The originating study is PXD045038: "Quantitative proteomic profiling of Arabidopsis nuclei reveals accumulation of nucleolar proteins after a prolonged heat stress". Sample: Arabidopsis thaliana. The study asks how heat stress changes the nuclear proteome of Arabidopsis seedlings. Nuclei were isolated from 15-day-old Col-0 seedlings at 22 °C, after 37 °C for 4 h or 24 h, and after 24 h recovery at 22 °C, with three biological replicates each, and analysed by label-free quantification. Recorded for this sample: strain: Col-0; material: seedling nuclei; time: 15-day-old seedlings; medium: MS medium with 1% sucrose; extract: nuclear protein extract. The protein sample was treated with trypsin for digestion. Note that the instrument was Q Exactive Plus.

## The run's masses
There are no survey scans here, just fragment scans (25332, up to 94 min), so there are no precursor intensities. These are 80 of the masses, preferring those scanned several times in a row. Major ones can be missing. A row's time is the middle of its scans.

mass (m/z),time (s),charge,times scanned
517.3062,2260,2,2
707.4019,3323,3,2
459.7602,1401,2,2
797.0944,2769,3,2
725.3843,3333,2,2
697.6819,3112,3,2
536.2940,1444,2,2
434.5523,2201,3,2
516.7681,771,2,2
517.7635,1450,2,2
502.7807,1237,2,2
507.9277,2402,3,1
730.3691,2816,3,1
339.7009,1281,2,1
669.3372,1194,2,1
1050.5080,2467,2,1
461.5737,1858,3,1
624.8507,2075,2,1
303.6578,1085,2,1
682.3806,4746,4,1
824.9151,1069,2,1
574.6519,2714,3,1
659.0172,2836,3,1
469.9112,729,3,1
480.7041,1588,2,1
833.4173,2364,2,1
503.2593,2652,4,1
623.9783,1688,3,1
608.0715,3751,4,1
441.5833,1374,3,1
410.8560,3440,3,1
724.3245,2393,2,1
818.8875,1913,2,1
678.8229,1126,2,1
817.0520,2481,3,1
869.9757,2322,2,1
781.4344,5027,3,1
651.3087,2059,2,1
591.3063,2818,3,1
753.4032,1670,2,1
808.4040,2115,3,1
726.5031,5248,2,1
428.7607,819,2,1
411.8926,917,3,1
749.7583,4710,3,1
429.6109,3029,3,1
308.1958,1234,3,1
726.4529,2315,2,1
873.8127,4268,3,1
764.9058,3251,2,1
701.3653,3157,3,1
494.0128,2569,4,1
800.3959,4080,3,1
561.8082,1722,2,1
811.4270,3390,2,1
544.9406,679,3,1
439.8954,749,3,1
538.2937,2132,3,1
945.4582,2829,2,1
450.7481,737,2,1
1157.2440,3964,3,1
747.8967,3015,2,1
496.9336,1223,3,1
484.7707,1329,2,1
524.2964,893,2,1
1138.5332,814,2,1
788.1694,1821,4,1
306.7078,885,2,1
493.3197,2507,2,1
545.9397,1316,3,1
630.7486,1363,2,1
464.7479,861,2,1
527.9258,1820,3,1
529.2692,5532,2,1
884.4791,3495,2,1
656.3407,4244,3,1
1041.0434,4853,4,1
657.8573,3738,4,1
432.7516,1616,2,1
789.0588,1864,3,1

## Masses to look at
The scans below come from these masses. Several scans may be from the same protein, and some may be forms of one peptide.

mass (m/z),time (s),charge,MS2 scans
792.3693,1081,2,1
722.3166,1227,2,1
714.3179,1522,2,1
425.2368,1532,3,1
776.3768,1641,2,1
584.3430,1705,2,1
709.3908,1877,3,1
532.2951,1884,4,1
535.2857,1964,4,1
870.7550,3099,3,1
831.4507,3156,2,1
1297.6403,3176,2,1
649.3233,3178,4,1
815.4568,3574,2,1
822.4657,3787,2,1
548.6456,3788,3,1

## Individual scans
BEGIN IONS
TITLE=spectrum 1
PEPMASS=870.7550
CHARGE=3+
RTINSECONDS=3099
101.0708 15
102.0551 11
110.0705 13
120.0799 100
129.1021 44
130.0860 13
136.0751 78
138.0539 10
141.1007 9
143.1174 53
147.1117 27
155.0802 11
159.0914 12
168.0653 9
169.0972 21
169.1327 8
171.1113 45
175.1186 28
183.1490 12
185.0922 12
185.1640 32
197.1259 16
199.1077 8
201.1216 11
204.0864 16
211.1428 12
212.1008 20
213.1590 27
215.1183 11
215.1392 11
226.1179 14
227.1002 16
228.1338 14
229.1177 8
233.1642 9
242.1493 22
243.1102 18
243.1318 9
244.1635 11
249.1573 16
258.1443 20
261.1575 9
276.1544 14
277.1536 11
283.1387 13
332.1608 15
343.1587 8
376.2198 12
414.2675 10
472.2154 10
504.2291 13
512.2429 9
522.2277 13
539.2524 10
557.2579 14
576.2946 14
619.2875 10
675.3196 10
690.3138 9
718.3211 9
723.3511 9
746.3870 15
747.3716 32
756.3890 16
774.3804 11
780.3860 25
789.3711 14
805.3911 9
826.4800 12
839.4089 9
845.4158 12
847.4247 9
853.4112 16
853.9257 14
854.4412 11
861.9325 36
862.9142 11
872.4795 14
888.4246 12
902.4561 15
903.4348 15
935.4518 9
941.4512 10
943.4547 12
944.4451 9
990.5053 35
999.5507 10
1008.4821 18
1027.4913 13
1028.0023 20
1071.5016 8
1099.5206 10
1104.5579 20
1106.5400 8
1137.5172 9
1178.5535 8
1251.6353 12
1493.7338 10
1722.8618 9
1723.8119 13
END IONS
Possible sequences:
- GLAGSGNPAYP[+15.9949]GGPFFNPLGFGKDEK [0.25]
- GLAGSGNPAYPGGP[+15.9949]FFNPLGFGKDEK [0.10]
Fragment ions (first sequence): y1 +K 147.1117, y2 +E 276.1544, y5 +GKD 576.2946, y6 +F 723.3511, y7 +G 780.3860, y9 +PL 990.5053, y10 +N 1104.5579, y11 +F 1251.6353, y15 2+ 805.3911, y16 +P[+15.9949] 1722.8618, y16 2+ 861.9325, y17 2+ +Y 943.4547, y19 2+ +PA 1027.4913, b2 +GL 171.1113, b3 +A 242.1493, b7 557.2579, b10 +PAY 888.4246, y1-H2O 129.1021, y1-NH3 130.0860, y2-H2O 258.1443, y16-NH3 2+ 853.4112, b7-H2O 539.2524, a2 143.1174, int. GGP 212.1008, int. NPA 283.1387, int. PAY 332.1608, int. P[+15.9949]GGPF 472.2154, int. P[+15.9949]GGPFF 619.2875, Imm-E 102.0551, Imm-F 120.0799, Imm-Y 136.0751

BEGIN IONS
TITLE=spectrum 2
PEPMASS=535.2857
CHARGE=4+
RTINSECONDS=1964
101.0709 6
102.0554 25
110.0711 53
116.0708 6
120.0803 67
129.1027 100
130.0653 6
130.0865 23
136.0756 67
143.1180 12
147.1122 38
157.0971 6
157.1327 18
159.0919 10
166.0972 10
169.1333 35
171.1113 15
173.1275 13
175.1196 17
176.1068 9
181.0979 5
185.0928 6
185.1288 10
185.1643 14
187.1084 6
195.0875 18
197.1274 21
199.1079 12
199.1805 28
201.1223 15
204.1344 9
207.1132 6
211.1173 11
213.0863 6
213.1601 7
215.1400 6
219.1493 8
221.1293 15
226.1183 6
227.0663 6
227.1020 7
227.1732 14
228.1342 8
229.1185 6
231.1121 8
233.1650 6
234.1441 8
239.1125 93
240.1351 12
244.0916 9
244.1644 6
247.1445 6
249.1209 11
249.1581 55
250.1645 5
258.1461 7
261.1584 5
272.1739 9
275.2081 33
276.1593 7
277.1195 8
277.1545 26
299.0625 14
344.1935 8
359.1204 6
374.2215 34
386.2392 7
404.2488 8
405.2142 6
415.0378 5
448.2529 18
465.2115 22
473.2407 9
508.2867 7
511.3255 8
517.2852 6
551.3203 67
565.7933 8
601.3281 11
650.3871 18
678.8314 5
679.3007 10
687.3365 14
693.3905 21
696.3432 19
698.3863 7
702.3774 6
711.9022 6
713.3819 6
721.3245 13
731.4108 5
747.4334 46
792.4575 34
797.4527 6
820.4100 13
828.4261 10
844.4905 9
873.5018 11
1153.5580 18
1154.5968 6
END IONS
Possible sequences:
- HTPEVDKLLNEDPVFEKK [0.50]
- HTPEVDKILNEDPVFEKK [0.50]
Fragment ions (first sequence): y1 +K 147.1122, y2 +K 275.2081, y3 +E 404.2488, y4 +F 551.3203, y4 2+ 276.1593, y5 +V 650.3871, y6 +P 747.4334, y6 2+ 374.2215, b2 +HT 239.1125, b4 +PE 465.2115, b6 +VD 679.3007, b9 2+ +KLL 517.2852, b12 2+ +NED 696.3432, y1-H2O 129.1027, y1-NH3 130.0865, y3-H2O 386.2392, b9-H2O 2+ 508.2867, b10-NH3 2+ 565.7933, b12-H2O 2+ 687.3365, a2 211.1173, int. PVF 344.1935, int. NED 359.1204, int. FEK 405.2142, int. PVFE 473.2407, int. PVFEK 601.3281, Imm-E 102.0554, Imm-H 110.0711, Imm-F 120.0803

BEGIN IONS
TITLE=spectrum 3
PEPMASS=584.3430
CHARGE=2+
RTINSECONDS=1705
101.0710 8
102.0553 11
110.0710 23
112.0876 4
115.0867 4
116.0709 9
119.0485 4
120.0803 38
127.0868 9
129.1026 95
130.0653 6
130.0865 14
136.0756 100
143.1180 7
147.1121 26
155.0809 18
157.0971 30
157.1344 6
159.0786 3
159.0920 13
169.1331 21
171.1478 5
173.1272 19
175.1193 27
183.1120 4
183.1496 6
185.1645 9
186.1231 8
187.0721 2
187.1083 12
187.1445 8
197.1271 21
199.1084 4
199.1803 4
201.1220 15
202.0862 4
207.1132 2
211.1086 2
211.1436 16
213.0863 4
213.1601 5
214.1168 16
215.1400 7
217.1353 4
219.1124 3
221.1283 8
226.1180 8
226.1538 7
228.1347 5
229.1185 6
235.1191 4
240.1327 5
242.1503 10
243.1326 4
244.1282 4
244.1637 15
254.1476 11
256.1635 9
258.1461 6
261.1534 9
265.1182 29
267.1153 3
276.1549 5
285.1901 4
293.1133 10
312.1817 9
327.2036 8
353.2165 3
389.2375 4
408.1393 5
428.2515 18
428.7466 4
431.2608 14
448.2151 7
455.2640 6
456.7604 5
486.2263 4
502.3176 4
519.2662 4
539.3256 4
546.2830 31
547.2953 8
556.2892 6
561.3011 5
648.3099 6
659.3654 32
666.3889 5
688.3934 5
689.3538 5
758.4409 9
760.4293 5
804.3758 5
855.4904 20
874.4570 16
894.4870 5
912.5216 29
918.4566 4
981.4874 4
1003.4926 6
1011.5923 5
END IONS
Possible sequences:
- GVVGPVIN[+0.9840]GINK [0.99]
Fragment ions: y1 +K 147.1121, y2 +N 261.1534, y4 +GI 431.2608, y5 +N[+0.9840] 546.2830, y6 +I 659.3654, y7 +V 758.4409, y8 +P 855.4904, y8 2+ 428.2515, y9 +G 912.5216, y9 2+ 456.7604, y10 +V 1011.5923, b2 +GV 157.0971, b3 +V 256.1635, y1-NH3 130.0865, y2-NH3 244.1282, a2 129.1026, int. VGP 254.1476, int. VVGP 353.2165

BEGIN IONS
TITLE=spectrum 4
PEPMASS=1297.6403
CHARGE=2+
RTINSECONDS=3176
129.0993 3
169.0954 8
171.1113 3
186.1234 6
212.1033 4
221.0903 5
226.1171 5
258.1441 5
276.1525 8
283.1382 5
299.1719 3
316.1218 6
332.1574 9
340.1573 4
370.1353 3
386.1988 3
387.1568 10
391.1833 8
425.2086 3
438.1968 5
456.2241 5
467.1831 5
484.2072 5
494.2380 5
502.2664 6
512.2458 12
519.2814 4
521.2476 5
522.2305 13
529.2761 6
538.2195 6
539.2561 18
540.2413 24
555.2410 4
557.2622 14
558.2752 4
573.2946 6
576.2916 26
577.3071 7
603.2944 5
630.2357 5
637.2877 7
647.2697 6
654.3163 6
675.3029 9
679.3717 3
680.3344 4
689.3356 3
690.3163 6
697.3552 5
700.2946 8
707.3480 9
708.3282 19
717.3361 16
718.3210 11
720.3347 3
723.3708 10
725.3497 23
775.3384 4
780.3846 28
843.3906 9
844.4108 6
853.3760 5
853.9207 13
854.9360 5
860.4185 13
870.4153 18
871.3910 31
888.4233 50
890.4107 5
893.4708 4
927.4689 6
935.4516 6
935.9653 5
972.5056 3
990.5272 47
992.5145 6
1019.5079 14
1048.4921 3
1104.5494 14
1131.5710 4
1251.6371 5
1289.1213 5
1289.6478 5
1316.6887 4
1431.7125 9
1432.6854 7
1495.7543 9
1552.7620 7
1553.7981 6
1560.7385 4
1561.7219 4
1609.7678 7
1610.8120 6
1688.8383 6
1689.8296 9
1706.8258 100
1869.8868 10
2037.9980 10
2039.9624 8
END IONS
Possible sequences:
- GLAGSGNPAYPGGPFFNPLGFGKDEK [0.99]
Fragment ions: y2 +EK 276.1525, y3 +D 391.1833, y4 +K 519.2814, y5 +G 576.2916, y6 +F 723.3708, y7 +G 780.3846, y8 +L 893.4708, y9 +P 990.5272, y10 +N 1104.5494, y11 +F 1251.6371, y13 +PF 1495.7543, y14 +G 1552.7620, y15 +G 1609.7678, y16 +P 1706.8258, y16 2+ 853.9207, y17 +Y 1869.8868, y17 2+ 935.4516, y19 +PA 2037.9980, y19 2+ 1019.5079, b2 +GL 171.1113, b4 +AG 299.1719, b5 +S 386.1988, b7 +GN 557.2622, b8 +P 654.3163, b9 +A 725.3497, b10 +Y 888.4233, y2-H2O 258.1441, y5-H2O 558.2752, y9-H2O 972.5056, y16-H2O 1688.8383, y16-NH3 1689.8296, b6-H2O 425.2086, b7-H2O 539.2561, b7-NH3 540.2413, b8-NH3 637.2877, b9-H2O 707.3480, b9-NH3 708.3282, b10-H2O 870.4153, b10-NH3 871.3910, a9 697.3552, a10 860.4185, parent-NH3 2+ 1289.1213, int. PA 169.0954, int. GK 186.1234, int. NP 212.1033, int. NPA 283.1382, int. GSGN 316.1218, int. PAY 332.1574, int. GNPA 340.1573, int. PGGPF 456.2241

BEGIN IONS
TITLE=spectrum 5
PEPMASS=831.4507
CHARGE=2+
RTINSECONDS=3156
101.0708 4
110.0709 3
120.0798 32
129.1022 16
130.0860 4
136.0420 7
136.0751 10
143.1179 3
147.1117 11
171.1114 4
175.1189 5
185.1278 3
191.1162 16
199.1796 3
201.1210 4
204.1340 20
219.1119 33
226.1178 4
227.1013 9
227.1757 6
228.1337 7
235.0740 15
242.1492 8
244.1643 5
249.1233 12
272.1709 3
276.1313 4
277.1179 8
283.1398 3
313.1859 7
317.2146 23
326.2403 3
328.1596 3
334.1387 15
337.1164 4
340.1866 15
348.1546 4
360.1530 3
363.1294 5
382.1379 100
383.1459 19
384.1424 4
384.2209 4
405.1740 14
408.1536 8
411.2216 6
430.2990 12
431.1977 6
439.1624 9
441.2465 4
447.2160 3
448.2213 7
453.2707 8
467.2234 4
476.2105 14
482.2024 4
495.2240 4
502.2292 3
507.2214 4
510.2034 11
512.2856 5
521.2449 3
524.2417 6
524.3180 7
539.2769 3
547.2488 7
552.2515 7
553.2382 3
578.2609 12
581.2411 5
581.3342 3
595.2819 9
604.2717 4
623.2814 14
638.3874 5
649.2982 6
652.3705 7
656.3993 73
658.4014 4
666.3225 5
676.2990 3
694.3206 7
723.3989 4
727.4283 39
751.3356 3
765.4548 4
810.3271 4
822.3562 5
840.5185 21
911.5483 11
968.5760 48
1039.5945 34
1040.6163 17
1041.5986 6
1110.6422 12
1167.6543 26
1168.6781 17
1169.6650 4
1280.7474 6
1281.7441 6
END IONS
Possible sequences:
- FAM[+31.9898]LGAAGAIAPEILGK [0.90]
Fragment ions: y1 +K 147.1117, y2 +G 204.1340, y3 +L 317.2146, y4 +I 430.2990, y6 +PE 656.3993, y7 +A 727.4283, y8 +I 840.5185, y9 +A 911.5483, y10 +G 968.5760, y11 +A 1039.5945, y12 +A 1110.6422, y13 +G 1167.6543, y14 +L 1280.7474, b2 +FA 219.1119, b3 +M[+31.9898] 382.1379, b4 +L 495.2240, b5 +G 552.2515, b6 +A 623.2814, b7 +A 694.3206, b8 +G 751.3356, y1-H2O 129.1022, y1-NH3 130.0860, y6-H2O 638.3874, b7-H2O 676.2990, a2 191.1162, a6 595.2819, a7 666.3225, int. LG-CO 143.1179, int. LG 171.1114, int. AI 185.1278, int. IL-CO 199.1796, int. PE 227.1013, int. IL 227.1757, int. AM[+31.9898] 235.0740, int. LGA 242.1492, int. M[+31.9898]L-CO 249.1233, int. M[+31.9898]L 277.1179, int. LGAA 313.1859, int. M[+31.9898]LG 334.1387, int. PEI 340.1866, int. AM[+31.9898]L 348.1546, int. AM[+31.9898]LG 405.1740, int. IAPE 411.2216, int. PEIL 453.2707, Imm-F 120.0798, y14 13C 1281.7441

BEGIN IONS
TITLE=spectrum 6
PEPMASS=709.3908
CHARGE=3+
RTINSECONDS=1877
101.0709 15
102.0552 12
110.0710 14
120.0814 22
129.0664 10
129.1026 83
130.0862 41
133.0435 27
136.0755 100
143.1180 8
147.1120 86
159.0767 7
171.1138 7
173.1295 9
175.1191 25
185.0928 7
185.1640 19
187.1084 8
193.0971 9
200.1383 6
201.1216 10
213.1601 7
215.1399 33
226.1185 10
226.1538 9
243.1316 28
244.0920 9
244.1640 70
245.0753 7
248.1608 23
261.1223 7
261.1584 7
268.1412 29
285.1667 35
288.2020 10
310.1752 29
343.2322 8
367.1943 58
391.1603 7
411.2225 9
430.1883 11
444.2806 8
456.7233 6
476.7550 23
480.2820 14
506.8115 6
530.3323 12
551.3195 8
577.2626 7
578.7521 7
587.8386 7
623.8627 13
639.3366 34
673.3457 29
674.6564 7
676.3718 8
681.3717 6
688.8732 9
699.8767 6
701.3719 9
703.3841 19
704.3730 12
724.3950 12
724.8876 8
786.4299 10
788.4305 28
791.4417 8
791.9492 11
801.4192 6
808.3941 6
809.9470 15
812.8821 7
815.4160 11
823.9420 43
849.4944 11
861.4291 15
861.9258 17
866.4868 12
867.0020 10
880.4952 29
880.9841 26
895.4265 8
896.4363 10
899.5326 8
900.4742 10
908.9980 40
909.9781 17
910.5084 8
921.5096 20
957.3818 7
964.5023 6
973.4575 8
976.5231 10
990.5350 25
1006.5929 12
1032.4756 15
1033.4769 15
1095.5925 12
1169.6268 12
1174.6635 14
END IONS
Possible sequences:
- QRPYPPGRPIDVAQAIGYK [0.99]
Fragment ions: y1 +K 147.1120, y2 +Y 310.1752, y3 +G 367.1943, y4 +I 480.2820, y5 +A 551.3195, y8 +VAQ 849.4944, y9 +D 964.5023, y11 +PI 1174.6635, y11 2+ 587.8386, y15 2+ 791.4417, y17 2+ +PY 921.5096, b2 +QR 285.1667, b8 2+ 476.7550, b11 2+ +PID 639.3366, b12 2+ +V 688.8732, b13 2+ +A 724.3950, b14 2+ +Q 788.4305, b15 2+ +A 823.9420, b16 2+ +I 880.4952, b17 2+ +G 908.9980, b18 2+ +Y 990.5350, y1-H2O 129.1026, y1-NH3 130.0862, b2-NH3 268.1412, b15-NH3 2+ 815.4160, b17-NH3 2+ 900.4742, a1 101.0709, parent-H2O 3+ 703.3841, int. VA-CO 143.1180, int. VA 171.1138, int. PY 261.1223, Imm-Y 136.0755, y15 2+ 13C 791.9492

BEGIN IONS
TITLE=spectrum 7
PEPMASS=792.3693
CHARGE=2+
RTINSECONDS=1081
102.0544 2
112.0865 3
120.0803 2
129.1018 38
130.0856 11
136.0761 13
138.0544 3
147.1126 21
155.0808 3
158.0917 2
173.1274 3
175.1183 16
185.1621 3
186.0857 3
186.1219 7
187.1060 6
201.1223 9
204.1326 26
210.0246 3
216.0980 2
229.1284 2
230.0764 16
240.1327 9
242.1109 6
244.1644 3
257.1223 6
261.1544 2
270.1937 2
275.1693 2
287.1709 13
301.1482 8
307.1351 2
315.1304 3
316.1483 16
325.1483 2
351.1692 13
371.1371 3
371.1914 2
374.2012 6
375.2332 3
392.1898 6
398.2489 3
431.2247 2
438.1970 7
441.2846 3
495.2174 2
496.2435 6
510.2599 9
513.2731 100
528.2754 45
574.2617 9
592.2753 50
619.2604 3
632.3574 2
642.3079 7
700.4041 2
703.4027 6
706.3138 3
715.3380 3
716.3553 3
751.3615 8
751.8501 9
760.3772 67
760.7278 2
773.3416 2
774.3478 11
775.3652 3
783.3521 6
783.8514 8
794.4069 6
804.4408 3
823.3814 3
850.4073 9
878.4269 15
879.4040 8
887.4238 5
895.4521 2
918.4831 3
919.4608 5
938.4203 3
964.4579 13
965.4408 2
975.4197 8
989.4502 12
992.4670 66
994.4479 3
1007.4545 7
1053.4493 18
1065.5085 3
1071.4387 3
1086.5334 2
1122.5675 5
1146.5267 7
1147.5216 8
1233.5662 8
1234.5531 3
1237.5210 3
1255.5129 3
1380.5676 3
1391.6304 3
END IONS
Possible sequences:
- RLQDW[+15.9949]YNPGSM[+15.9949]GK [0.90]
Fragment ions: y1 +K 147.1126, y2 +G 204.1326, y3 +M[+15.9949] 351.1692, y4 +S 438.1970, y5 +G 495.2174, y6 +P 592.2753, y7 +N 706.3138, y9 +W[+15.9949]Y 1071.4387, b2 +RL 270.1937, b3 +Q 398.2489, b4 +D 513.2731, b5 +W[+15.9949] 715.3380, b6 +Y 878.4269, b7 +N 992.4670, b9 +PG 1146.5267, b10 +S 1233.5662, b11 +M[+15.9949] 1380.5676, y1-H2O 129.1018, y1-NH3 130.0856, y2-H2O 186.1219, y2-NH3 187.1060, y3-CH4SO 287.1709, y4-CH4SO 374.2012, y5-CH4SO 431.2247, y6-CH4SO 528.2754, y6-H2O 574.2617, y9-CH4SO 1007.4545, y9-H2O 1053.4493, b4-NH3 496.2435, b7-NH3 975.4197, a7 964.4579, parent-H2O 2+ 783.3521, parent-NH3 2+ 783.8514, int. PG 155.0808, int. PGS 242.1109, Imm-R-NH3 112.0865, Imm-Y 136.0761, b9 13C 1147.5216

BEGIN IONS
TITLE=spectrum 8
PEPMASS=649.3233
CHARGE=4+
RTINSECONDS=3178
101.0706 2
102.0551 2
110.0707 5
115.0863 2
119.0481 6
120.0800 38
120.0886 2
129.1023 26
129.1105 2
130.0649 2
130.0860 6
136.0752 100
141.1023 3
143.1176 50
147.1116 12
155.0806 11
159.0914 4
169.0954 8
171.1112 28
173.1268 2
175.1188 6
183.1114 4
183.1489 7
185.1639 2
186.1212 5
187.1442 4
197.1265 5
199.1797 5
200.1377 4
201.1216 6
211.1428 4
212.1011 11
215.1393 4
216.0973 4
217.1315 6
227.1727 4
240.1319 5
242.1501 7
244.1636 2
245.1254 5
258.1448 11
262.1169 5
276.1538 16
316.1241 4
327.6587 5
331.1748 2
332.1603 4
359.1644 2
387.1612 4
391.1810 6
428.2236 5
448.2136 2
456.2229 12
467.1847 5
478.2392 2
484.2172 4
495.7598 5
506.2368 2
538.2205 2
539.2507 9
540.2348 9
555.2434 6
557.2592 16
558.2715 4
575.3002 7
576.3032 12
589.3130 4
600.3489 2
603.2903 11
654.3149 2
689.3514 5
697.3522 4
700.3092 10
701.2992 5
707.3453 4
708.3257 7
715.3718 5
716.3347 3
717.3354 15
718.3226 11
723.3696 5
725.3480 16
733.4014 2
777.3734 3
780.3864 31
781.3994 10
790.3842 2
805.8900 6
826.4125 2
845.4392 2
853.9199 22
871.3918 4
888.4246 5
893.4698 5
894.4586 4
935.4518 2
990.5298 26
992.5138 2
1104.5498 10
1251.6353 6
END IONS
Same neutral mass as scan 4, at another charge and at about the same time. Recurring here: that scan's y6, y7, y8, y9, y10, y11, y16 2+ and y17 2+.
Possible sequences:
- GLAGSGNPAYPGGPFFNPLGFGKDEK [0.99]
Fragment ions: y1 +K 147.1116, y2 +E 276.1538, y3 +D 391.1810, y5 +GK 576.3032, y6 +F 723.3696, y7 +G 780.3864, y8 +L 893.4698, y9 +P 990.5298, y9 2+ 495.7598, y10 +N 1104.5498, y11 +F 1251.6353, y16 2+ 853.9199, y17 2+ +Y 935.4518, b2 +GL 171.1112, b3 +A 242.1501, b7 557.2592, b8 +P 654.3149, b9 +A 725.3480, b10 +Y 888.4246, y1-H2O 129.1023, y1-NH3 130.0860, y2-H2O 258.1448, y2-NH3 2+ 130.0649, b7-H2O 539.2507, b7-NH3 540.2348, b9-H2O 707.3453, b9-NH3 708.3257, b10-NH3 871.3918, a2 143.1176, int. PA-CO 141.1023, int. PG 155.0806, int. PA 169.0954, int. PL-CO 183.1489, int. GK 186.1212, int. PL 211.1428, int. NP 212.1011, int. AGS 216.0973, int. PF-CO 217.1315, int. PF 245.1254, int. FN 262.1169, int. GSGN 316.1241, int. PAY 332.1603, int. FGKD 448.2136, int. PGGPF 456.2229, int. PFFN 506.2368, int. PLGFGK 600.3489, int. PFFNP 603.2903, Imm-E 102.0551, Imm-F 120.0800, Imm-Y 136.0752

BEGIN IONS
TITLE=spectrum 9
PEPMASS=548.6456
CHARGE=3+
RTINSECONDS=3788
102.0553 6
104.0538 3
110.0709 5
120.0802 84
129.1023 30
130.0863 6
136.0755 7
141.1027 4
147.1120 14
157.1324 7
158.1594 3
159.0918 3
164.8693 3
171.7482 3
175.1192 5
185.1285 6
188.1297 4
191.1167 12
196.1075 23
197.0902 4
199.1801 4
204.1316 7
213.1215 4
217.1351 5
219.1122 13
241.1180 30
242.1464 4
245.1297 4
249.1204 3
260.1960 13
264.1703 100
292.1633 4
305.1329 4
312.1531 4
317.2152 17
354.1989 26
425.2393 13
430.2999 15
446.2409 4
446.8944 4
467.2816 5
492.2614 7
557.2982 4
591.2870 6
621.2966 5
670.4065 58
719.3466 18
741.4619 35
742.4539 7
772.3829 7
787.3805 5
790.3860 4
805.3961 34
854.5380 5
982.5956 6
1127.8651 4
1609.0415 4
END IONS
Against scan 5, this peptide measures about 17.97 Da lighter. Shared peaks include scan 5's b2, y1, y2, y3 and y4.
Possible sequences:
- FAMLGAAGAIAPE[+14.0157]ILGK [0.90]
Fragment ions: y1 +K 147.1120, y2 +G 204.1316, y3 +L 317.2152, y4 +I 430.2999, y6 +PE[+14.0157] 670.4065, y7 +A 741.4619, y8 +I 854.5380, y10 +GA 982.5956, b2 +FA 219.1122, b6 591.2870, b8 +AG 719.3466, b9 +A 790.3860, y1-H2O 129.1023, y1-NH3 130.0863, b9-H2O 772.3829, a2 191.1167, int. AI-CO 157.1324, int. AI 185.1285, int. PE[+14.0157]-CO 213.1215, int. ML-CO 217.1351, int. PE[+14.0157] 241.1180, int. LGA 242.1464, int. ML 245.1297, int. APE[+14.0157] 312.1531, int. PE[+14.0157]I 354.1989, int. IAPE[+14.0157] 425.2393, int. PE[+14.0157]IL 467.2816, Imm-M 104.0538, Imm-F 120.0802

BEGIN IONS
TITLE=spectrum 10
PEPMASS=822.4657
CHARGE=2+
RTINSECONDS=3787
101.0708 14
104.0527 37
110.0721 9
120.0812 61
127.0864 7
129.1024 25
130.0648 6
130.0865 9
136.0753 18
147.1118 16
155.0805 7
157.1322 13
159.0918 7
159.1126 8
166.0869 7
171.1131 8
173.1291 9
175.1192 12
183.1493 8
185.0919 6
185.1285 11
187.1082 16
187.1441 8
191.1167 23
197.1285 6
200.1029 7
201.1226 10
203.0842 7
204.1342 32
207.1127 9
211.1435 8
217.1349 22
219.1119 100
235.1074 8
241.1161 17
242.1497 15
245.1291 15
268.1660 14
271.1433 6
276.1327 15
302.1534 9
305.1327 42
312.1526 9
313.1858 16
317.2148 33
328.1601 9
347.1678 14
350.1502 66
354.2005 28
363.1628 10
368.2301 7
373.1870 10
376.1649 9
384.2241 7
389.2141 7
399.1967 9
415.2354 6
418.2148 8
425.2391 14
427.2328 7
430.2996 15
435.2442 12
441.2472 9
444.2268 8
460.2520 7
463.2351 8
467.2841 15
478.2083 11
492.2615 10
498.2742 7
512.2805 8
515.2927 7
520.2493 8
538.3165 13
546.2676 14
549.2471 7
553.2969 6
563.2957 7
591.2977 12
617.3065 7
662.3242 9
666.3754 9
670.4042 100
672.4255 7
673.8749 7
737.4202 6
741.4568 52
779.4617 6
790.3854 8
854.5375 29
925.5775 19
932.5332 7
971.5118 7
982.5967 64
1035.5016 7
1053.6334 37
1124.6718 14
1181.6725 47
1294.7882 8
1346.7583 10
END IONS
Same neutral mass as scan 9, at another charge and at about the same time. Recurring here: that scan's y1, y2, y3, y4, y6, y7, y8 and y10.
Possible sequences:
- FAMLGAAGAIAPE[+14.0157]ILGK [0.90]
Fragment ions: y1 +K 147.1118, y2 +G 204.1342, y3 +L 317.2148, y4 +I 430.2996, y6 +PE[+14.0157] 670.4042, y7 +A 741.4568, y8 +I 854.5375, y9 +A 925.5775, y10 +G 982.5967, y11 +A 1053.6334, y12 +A 1124.6718, y13 +G 1181.6725, y14 +L 1294.7882, b2 +FA 219.1119, b3 +M 350.1502, b4 +L 463.2351, b5 +G 520.2493, b6 +A 591.2977, b7 +A 662.3242, b9 +GA 790.3854, y1-H2O 129.1024, y1-NH3 130.0865, y2-NH3 187.1082, a2 191.1167, a5 492.2615, a6 563.2957, int. AI-CO 157.1322, int. LG 171.1131, int. AI 185.1285, int. GAA 200.1029, int. AM 203.0842, int. ML-CO 217.1349, int. PE[+14.0157] 241.1161, int. LGA 242.1497, int. ML 245.1291, int. MLG 302.1534, int. APE[+14.0157] 312.1526, int. LGAA 313.1858, int. PE[+14.0157]I 354.2005, int. AMLG 373.1870, int. IAPE[+14.0157] 425.2391, int. PE[+14.0157]IL 467.2841, Imm-M 104.0527, Imm-F 120.0812

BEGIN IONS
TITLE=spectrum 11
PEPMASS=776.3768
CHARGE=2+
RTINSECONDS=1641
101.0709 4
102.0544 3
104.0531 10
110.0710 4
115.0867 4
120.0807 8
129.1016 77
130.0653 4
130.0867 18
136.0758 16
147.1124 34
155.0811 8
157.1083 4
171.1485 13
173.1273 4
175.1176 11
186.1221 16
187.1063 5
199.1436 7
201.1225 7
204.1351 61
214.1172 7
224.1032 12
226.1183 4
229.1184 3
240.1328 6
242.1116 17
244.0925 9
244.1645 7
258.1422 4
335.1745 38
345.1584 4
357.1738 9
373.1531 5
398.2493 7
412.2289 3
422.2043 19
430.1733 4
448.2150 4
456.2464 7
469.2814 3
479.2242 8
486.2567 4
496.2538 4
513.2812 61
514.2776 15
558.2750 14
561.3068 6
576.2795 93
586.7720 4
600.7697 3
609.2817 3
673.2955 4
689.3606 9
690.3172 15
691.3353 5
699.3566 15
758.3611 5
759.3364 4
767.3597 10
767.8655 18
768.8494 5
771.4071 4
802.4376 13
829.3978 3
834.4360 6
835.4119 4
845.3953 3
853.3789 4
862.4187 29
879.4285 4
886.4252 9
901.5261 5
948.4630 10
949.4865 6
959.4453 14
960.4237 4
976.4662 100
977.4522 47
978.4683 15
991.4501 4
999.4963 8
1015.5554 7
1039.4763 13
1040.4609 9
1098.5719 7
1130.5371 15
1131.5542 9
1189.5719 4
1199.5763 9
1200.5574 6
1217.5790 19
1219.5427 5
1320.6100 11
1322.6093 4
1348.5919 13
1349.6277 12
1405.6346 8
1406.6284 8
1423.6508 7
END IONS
Relative to scan 7, the neutral mass is about 31.98 Da lighter. Shared peaks include that scan's b3, b4, y1 and y2. Moved by the same mass: scan 7's b11 to 1348.5919, y9 to 1039.4763.
Possible sequences:
- RLQDWYNPGSMGK [0.99]
Fragment ions: y1 +K 147.1124, y2 +G 204.1351, y3 +M 335.1745, y4 +S 422.2043, y5 +G 479.2242, y6 +P 576.2795, y7 +N 690.3172, y8 +Y 853.3789, y9 +W 1039.4763, b3 +RLQ 398.2493, b4 +D 513.2812, b5 +W 699.3566, b6 +Y 862.4187, b7 +N 976.4662, b9 +PG 1130.5371, b10 +S 1217.5790, b10 2+ 609.2817, b11 +M 1348.5919, b12 +G 1405.6346, y1-H2O 129.1016, y1-NH3 130.0867, y2-H2O 186.1221, y2-NH3 187.1063, y6-H2O 558.2750, y7-NH3 673.2955, b4-NH3 496.2538, b6-NH3 845.3953, b7-NH3 959.4453, b10-H2O 1199.5763, b10-NH3 1200.5574, b10-NH3 2+ 600.7697, a7 948.4630, a10 1189.5719, a11 1320.6100, parent-H2O 2+ 767.3597, parent-NH3 2+ 767.8655, int. PG 155.0811, int. PGS-H2O 224.1032, int. PGS 242.1116, int. QD 244.0925, int. LQD 357.1738, int. PGSM 373.1531, int. QDW 430.1733, Imm-Q 101.0709, Imm-M 104.0531, Imm-Y 136.0758, b12 13C 1406.6284

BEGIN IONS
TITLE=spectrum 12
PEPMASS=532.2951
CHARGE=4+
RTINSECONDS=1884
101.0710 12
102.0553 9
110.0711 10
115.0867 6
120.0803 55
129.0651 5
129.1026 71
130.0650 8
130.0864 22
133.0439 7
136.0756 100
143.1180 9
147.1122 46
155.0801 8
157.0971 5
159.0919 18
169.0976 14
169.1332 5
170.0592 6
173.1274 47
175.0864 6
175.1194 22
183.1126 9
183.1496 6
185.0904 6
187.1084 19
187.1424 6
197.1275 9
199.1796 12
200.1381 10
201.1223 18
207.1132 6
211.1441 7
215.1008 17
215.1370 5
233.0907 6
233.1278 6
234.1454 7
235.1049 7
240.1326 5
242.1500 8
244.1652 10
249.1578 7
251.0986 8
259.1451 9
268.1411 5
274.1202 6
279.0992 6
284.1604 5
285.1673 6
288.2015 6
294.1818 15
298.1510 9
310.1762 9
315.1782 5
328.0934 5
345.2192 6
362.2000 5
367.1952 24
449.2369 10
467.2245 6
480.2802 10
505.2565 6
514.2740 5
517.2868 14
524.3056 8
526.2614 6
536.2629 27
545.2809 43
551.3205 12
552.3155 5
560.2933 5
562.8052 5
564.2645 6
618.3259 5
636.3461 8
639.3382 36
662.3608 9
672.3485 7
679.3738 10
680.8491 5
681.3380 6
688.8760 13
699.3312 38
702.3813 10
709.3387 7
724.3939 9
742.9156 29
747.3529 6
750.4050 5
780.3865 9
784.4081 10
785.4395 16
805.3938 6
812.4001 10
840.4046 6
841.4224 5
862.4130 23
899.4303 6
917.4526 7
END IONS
Same neutral mass as scan 6, at another charge and at about the same time. Recurring here: that scan's b11 2+, b12 2+, b13 2+, y1, y2, y3, y4 and y5.
Possible sequences:
- QRPYPPGRPIDVAQAIGYK [0.99]
Fragment ions: y1 +K 147.1122, y2 +Y 310.1762, y3 +G 367.1952, y4 +I 480.2802, y5 +A 551.3205, y6 +Q 679.3738, y7 +A 750.4050, y14 2+ 742.9156, b2 +QR 285.1673, b4 +PY 545.2809, b11 2+ 639.3382, b12 2+ +V 688.8760, b13 2+ +A 724.3939, y1-H2O 129.1026, y1-NH3 130.0864, y6-NH3 662.3608, b2-NH3 268.1411, a1 101.0710, a4 517.2868, int. AIG 242.1500, int. RPYP 514.2740, int. PGRPID 636.3461, Imm-Y 136.0756

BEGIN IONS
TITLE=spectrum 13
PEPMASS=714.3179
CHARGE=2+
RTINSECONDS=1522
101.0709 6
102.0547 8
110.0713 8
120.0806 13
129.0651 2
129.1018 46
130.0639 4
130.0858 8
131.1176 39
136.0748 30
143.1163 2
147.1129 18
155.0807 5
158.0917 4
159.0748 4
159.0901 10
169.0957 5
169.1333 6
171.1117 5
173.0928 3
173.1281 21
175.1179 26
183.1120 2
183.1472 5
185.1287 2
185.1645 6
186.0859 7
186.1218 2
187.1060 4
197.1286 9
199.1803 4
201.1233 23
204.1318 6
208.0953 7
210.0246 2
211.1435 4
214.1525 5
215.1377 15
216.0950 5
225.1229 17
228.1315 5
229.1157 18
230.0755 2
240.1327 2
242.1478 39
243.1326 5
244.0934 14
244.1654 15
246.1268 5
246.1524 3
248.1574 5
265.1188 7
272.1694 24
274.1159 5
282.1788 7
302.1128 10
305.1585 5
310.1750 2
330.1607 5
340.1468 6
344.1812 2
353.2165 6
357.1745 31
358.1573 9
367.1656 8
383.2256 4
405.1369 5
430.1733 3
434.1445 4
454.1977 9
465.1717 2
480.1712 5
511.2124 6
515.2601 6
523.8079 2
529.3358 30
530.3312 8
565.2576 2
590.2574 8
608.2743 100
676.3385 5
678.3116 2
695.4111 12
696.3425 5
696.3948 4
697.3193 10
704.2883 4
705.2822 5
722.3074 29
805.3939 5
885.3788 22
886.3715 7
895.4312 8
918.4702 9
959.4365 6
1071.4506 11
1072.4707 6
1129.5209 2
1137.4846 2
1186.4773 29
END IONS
Against scan 7, the neutral mass is about 156.10 Da lighter. Shared peaks include that scan's y1, y2 and y9. Moved by the same mass: that scan's b3 to 242.1478 (b2 here), b4 to 357.1745 (b3 here).
Possible sequences:
- LQDWYNPGSM[+31.9898]GK [0.90]
Fragment ions: y1 +K 147.1129, y2 +G 204.1318, y3 +M[+31.9898] 367.1656, y4 +S 454.1977, y5 +G 511.2124, y6 +P 608.2743, y7 +N 722.3074, y8 +Y 885.3788, y9 +W 1071.4506, y10 +D 1186.4773, b2 +LQ 242.1478, b3 +D 357.1745, y1-H2O 129.1018, y1-NH3 130.0858, y2-H2O 186.1218, y2-NH3 187.1060, y6-H2O 590.2574, y7-H2O 704.2883, y7-NH3 705.2822, b2-NH3 225.1229, b3-NH3 340.1468, a2 214.1525, int. QDW 430.1733, int. DWY 465.1717, Imm-Q 101.0709, Imm-Y 136.0748, Imm-W 159.0901

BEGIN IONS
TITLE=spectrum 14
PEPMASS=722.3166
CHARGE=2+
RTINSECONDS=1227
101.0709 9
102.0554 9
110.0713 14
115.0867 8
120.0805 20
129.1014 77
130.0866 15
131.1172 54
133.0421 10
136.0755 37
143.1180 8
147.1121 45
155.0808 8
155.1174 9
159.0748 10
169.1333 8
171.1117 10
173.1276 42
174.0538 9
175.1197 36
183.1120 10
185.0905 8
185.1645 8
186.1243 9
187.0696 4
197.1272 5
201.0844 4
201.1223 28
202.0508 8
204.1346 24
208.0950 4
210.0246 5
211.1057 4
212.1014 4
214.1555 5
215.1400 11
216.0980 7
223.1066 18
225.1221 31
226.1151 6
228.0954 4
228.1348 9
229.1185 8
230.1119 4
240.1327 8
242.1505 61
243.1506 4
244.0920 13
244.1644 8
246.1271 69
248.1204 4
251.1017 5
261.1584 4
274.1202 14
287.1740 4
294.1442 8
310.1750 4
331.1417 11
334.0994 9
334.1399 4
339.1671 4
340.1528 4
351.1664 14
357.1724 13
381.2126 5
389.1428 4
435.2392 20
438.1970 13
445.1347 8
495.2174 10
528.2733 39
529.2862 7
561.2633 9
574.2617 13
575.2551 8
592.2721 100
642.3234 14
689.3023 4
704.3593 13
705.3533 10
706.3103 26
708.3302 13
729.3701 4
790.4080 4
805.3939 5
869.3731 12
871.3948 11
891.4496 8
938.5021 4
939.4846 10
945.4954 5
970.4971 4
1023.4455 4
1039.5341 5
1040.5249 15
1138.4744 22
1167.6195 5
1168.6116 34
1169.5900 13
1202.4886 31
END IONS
Compared with scan 13, this peptide measures about 16.00 Da heavier. The peaks in common include scan 13's b2, b3, y1 and y2. Shifted by that mass: scan 13's y10 to 1202.4886.
Possible sequences:
- LQDW[+31.9898]YNPGSM[+15.9949]GK [0.90]
Fragment ions: y1 +K 147.1121, y2 +G 204.1346, y3 +M[+15.9949] 351.1664, y4 +S 438.1970, y5 +G 495.2174, y6 +P 592.2721, y7 +N 706.3103, y8 +Y 869.3731, y10 +DW[+31.9898] 1202.4886, b2 +LQ 242.1505, b3 +D 357.1724, b4 +W[+31.9898] 575.2551, y1-H2O 129.1014, y1-NH3 130.0866, y2-H2O 186.1243, y3-NH3 334.1399, y6-CH4SO 528.2733, y6-H2O 574.2617, y7-NH3 689.3023, y9-CH4SO 1023.4455, y10-CH4SO 1138.4744, b2-NH3 225.1221, b3-H2O 339.1671, b3-NH3 340.1528, a2 214.1555, int. PGSM[+15.9949] 389.1428, Imm-Q 101.0709, Imm-Y 136.0755

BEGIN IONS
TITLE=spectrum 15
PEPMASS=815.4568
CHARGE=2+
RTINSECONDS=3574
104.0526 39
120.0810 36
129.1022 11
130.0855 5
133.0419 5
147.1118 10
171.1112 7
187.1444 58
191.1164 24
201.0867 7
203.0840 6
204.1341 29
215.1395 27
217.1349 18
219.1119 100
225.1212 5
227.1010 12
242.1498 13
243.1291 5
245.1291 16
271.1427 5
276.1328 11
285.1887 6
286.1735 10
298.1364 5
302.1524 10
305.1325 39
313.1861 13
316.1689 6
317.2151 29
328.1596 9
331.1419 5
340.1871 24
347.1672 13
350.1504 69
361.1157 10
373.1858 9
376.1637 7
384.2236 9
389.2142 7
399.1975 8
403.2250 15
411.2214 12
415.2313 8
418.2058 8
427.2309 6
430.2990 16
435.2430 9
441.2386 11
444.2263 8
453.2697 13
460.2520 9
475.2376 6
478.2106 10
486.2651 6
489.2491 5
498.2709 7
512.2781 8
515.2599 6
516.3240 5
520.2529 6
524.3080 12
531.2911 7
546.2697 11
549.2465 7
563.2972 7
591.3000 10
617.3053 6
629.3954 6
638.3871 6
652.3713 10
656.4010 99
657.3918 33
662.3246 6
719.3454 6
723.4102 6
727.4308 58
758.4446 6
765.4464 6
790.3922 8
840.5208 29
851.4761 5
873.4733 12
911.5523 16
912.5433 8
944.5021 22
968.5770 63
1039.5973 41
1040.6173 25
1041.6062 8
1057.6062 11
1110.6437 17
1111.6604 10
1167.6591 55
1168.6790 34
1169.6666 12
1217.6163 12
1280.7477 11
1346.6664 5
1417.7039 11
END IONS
Compared with scan 9, this peptide measures about 14.02 Da lighter. The peaks in common include that scan's b2, b6, b8, b9, y1, y2, y3 and y4. Moved by the same mass: scan 9's y6 to 656.4010, y7 to 727.4308, y8 to 840.5208, y10 to 968.5770.
Possible sequences:
- FAMLGAAGAIAPEILGK [0.99]
Fragment ions: y1 +K 147.1118, y2 +G 204.1341, y3 +L 317.2151, y4 +I 430.2990, y6 +PE 656.4010, y7 +A 727.4308, y8 +I 840.5208, y9 +A 911.5523, y10 +G 968.5770, y11 +A 1039.5973, y12 +A 1110.6437, y13 +G 1167.6591, y14 +L 1280.7477, b2 +FA 219.1119, b3 +M 350.1504, b5 +LG 520.2529, b6 +A 591.3000, b7 +A 662.3246, b8 +G 719.3454, b9 +A 790.3922, y1-H2O 129.1022, y1-NH3 130.0855, y6-H2O 638.3871, a2 191.1164, a6 563.2972, int. LG 171.1112, int. AM 203.0840, int. ML-CO 217.1349, int. PE 227.1010, int. LGA 242.1498, int. ML 245.1291, int. APE 298.1364, int. MLG 302.1524, int. LGAA 313.1861, int. AML 316.1689, int. PEI 340.1871, int. AMLG 373.1858, int. IAPE 411.2214, int. PEIL 453.2697, Imm-M 104.0526, Imm-F 120.0810
Probable co-eluting peptide: TIAEC[+57.0215]LADELINAAK [z=2] - b2 215.1395, b3 286.1735, y4 403.2250, y6 629.3954, y9 944.5021, y11 1217.6163

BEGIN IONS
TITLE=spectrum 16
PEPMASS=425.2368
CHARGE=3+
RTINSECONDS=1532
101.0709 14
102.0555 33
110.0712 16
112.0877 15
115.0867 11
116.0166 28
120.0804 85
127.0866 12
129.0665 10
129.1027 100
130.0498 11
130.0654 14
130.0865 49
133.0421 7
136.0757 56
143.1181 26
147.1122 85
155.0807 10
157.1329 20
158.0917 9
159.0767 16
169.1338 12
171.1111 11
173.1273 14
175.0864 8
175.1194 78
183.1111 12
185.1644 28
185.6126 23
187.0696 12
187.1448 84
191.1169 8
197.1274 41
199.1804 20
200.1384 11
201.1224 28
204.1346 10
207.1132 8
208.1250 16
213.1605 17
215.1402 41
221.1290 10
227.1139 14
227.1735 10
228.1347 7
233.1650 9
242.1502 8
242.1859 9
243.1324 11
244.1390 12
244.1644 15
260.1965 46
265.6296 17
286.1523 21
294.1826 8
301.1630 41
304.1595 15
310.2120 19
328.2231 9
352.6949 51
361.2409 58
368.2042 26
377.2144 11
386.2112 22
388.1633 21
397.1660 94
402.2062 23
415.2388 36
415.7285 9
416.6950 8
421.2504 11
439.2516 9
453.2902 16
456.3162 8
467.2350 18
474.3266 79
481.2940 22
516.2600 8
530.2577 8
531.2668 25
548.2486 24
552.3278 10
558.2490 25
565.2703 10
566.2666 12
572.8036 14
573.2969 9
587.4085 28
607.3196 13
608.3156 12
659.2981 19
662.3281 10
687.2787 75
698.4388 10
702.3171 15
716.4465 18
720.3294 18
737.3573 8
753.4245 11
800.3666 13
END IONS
Possible sequences:
- SRGPC[+57.0215]EIITLK [0.99]
Fragment ions: y1 +K 147.1122, y2 +L 260.1965, y3 +T 361.2409, y4 +I 474.3266, y5 +I 587.4085, y6 +E 716.4465, b2 +SR 244.1390, b3 +G 301.1630, b5 +PC[+57.0215] 558.2490, b6 +E 687.2787, b7 +I 800.3666, y1-H2O 129.1027, y1-NH3 130.0865, y2-H2O 242.1859, y4-H2O 456.3162, y6-H2O 698.4388, b2-NH3 227.1139, int. IIT-H2O 310.2120, int. IIT 328.2231, Imm-E 102.0555, Imm-R-NH3 112.0877, Imm-C(cam) 133.0421

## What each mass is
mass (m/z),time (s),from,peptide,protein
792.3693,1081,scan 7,RLQDW[+15.9949]YNPGSM[+15.9949]GK,LHCA3
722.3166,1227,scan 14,LQDW[+31.9898]YNPGSM[+15.9949]GK,LHCA3
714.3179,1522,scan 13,LQDWYNPGSM[+31.9898]GK,LHCA3
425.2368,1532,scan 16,SRGPC[+57.0215]EIITLK,TIC56
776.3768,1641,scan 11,RLQDWYNPGSMGK,LHCA3
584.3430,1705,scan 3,GVVGPVIN[+0.9840]GINK,At2g38710
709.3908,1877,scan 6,QRPYPPGRPIDVAQAIGYK,TIC56
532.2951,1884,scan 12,QRPYPPGRPIDVAQAIGYK,TIC56
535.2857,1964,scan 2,HTPEVDKLLNEDPVFEKK (I or L uncertain),TIC56
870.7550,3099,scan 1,GLAGSGNPAYP[+15.9949]GGPFFNPLGFGKDEK (only a guess),"LHCA3, if the peptide is right"
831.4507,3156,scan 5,FAM[+31.9898]LGAAGAIAPEILGK,LHCA3
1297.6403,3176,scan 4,GLAGSGNPAYPGGPFFNPLGFGKDEK,LHCA3
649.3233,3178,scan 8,GLAGSGNPAYPGGPFFNPLGFGKDEK,LHCA3
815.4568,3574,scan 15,FAMLGAAGAIAPEILGK,LHCA3
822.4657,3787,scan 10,FAMLGAAGAIAPE[+14.0157]ILGK,LHCA3
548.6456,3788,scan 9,FAMLGAAGAIAPE[+14.0157]ILGK,LHCA3

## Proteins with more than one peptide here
- Scans 2, 6, 12 and 16: 3 peptides of Protein TIC 56, chloroplastic (TIC56, Q7Y1W1). These scans cover residues 86-103, 205-223 and 248-258 of its 527 residues.
- Scans 4, 5, 7, 8, 9, 10, 11, 13, 14 and 15: 4 peptides of Photosystem I chlorophyll a/b-binding protein 3-1, chloroplastic (LHCA3, Q9SY97). These scans cover residues 106-122, 170-182 and 191-216 of its 273 residues. Scan 1 may belong here too.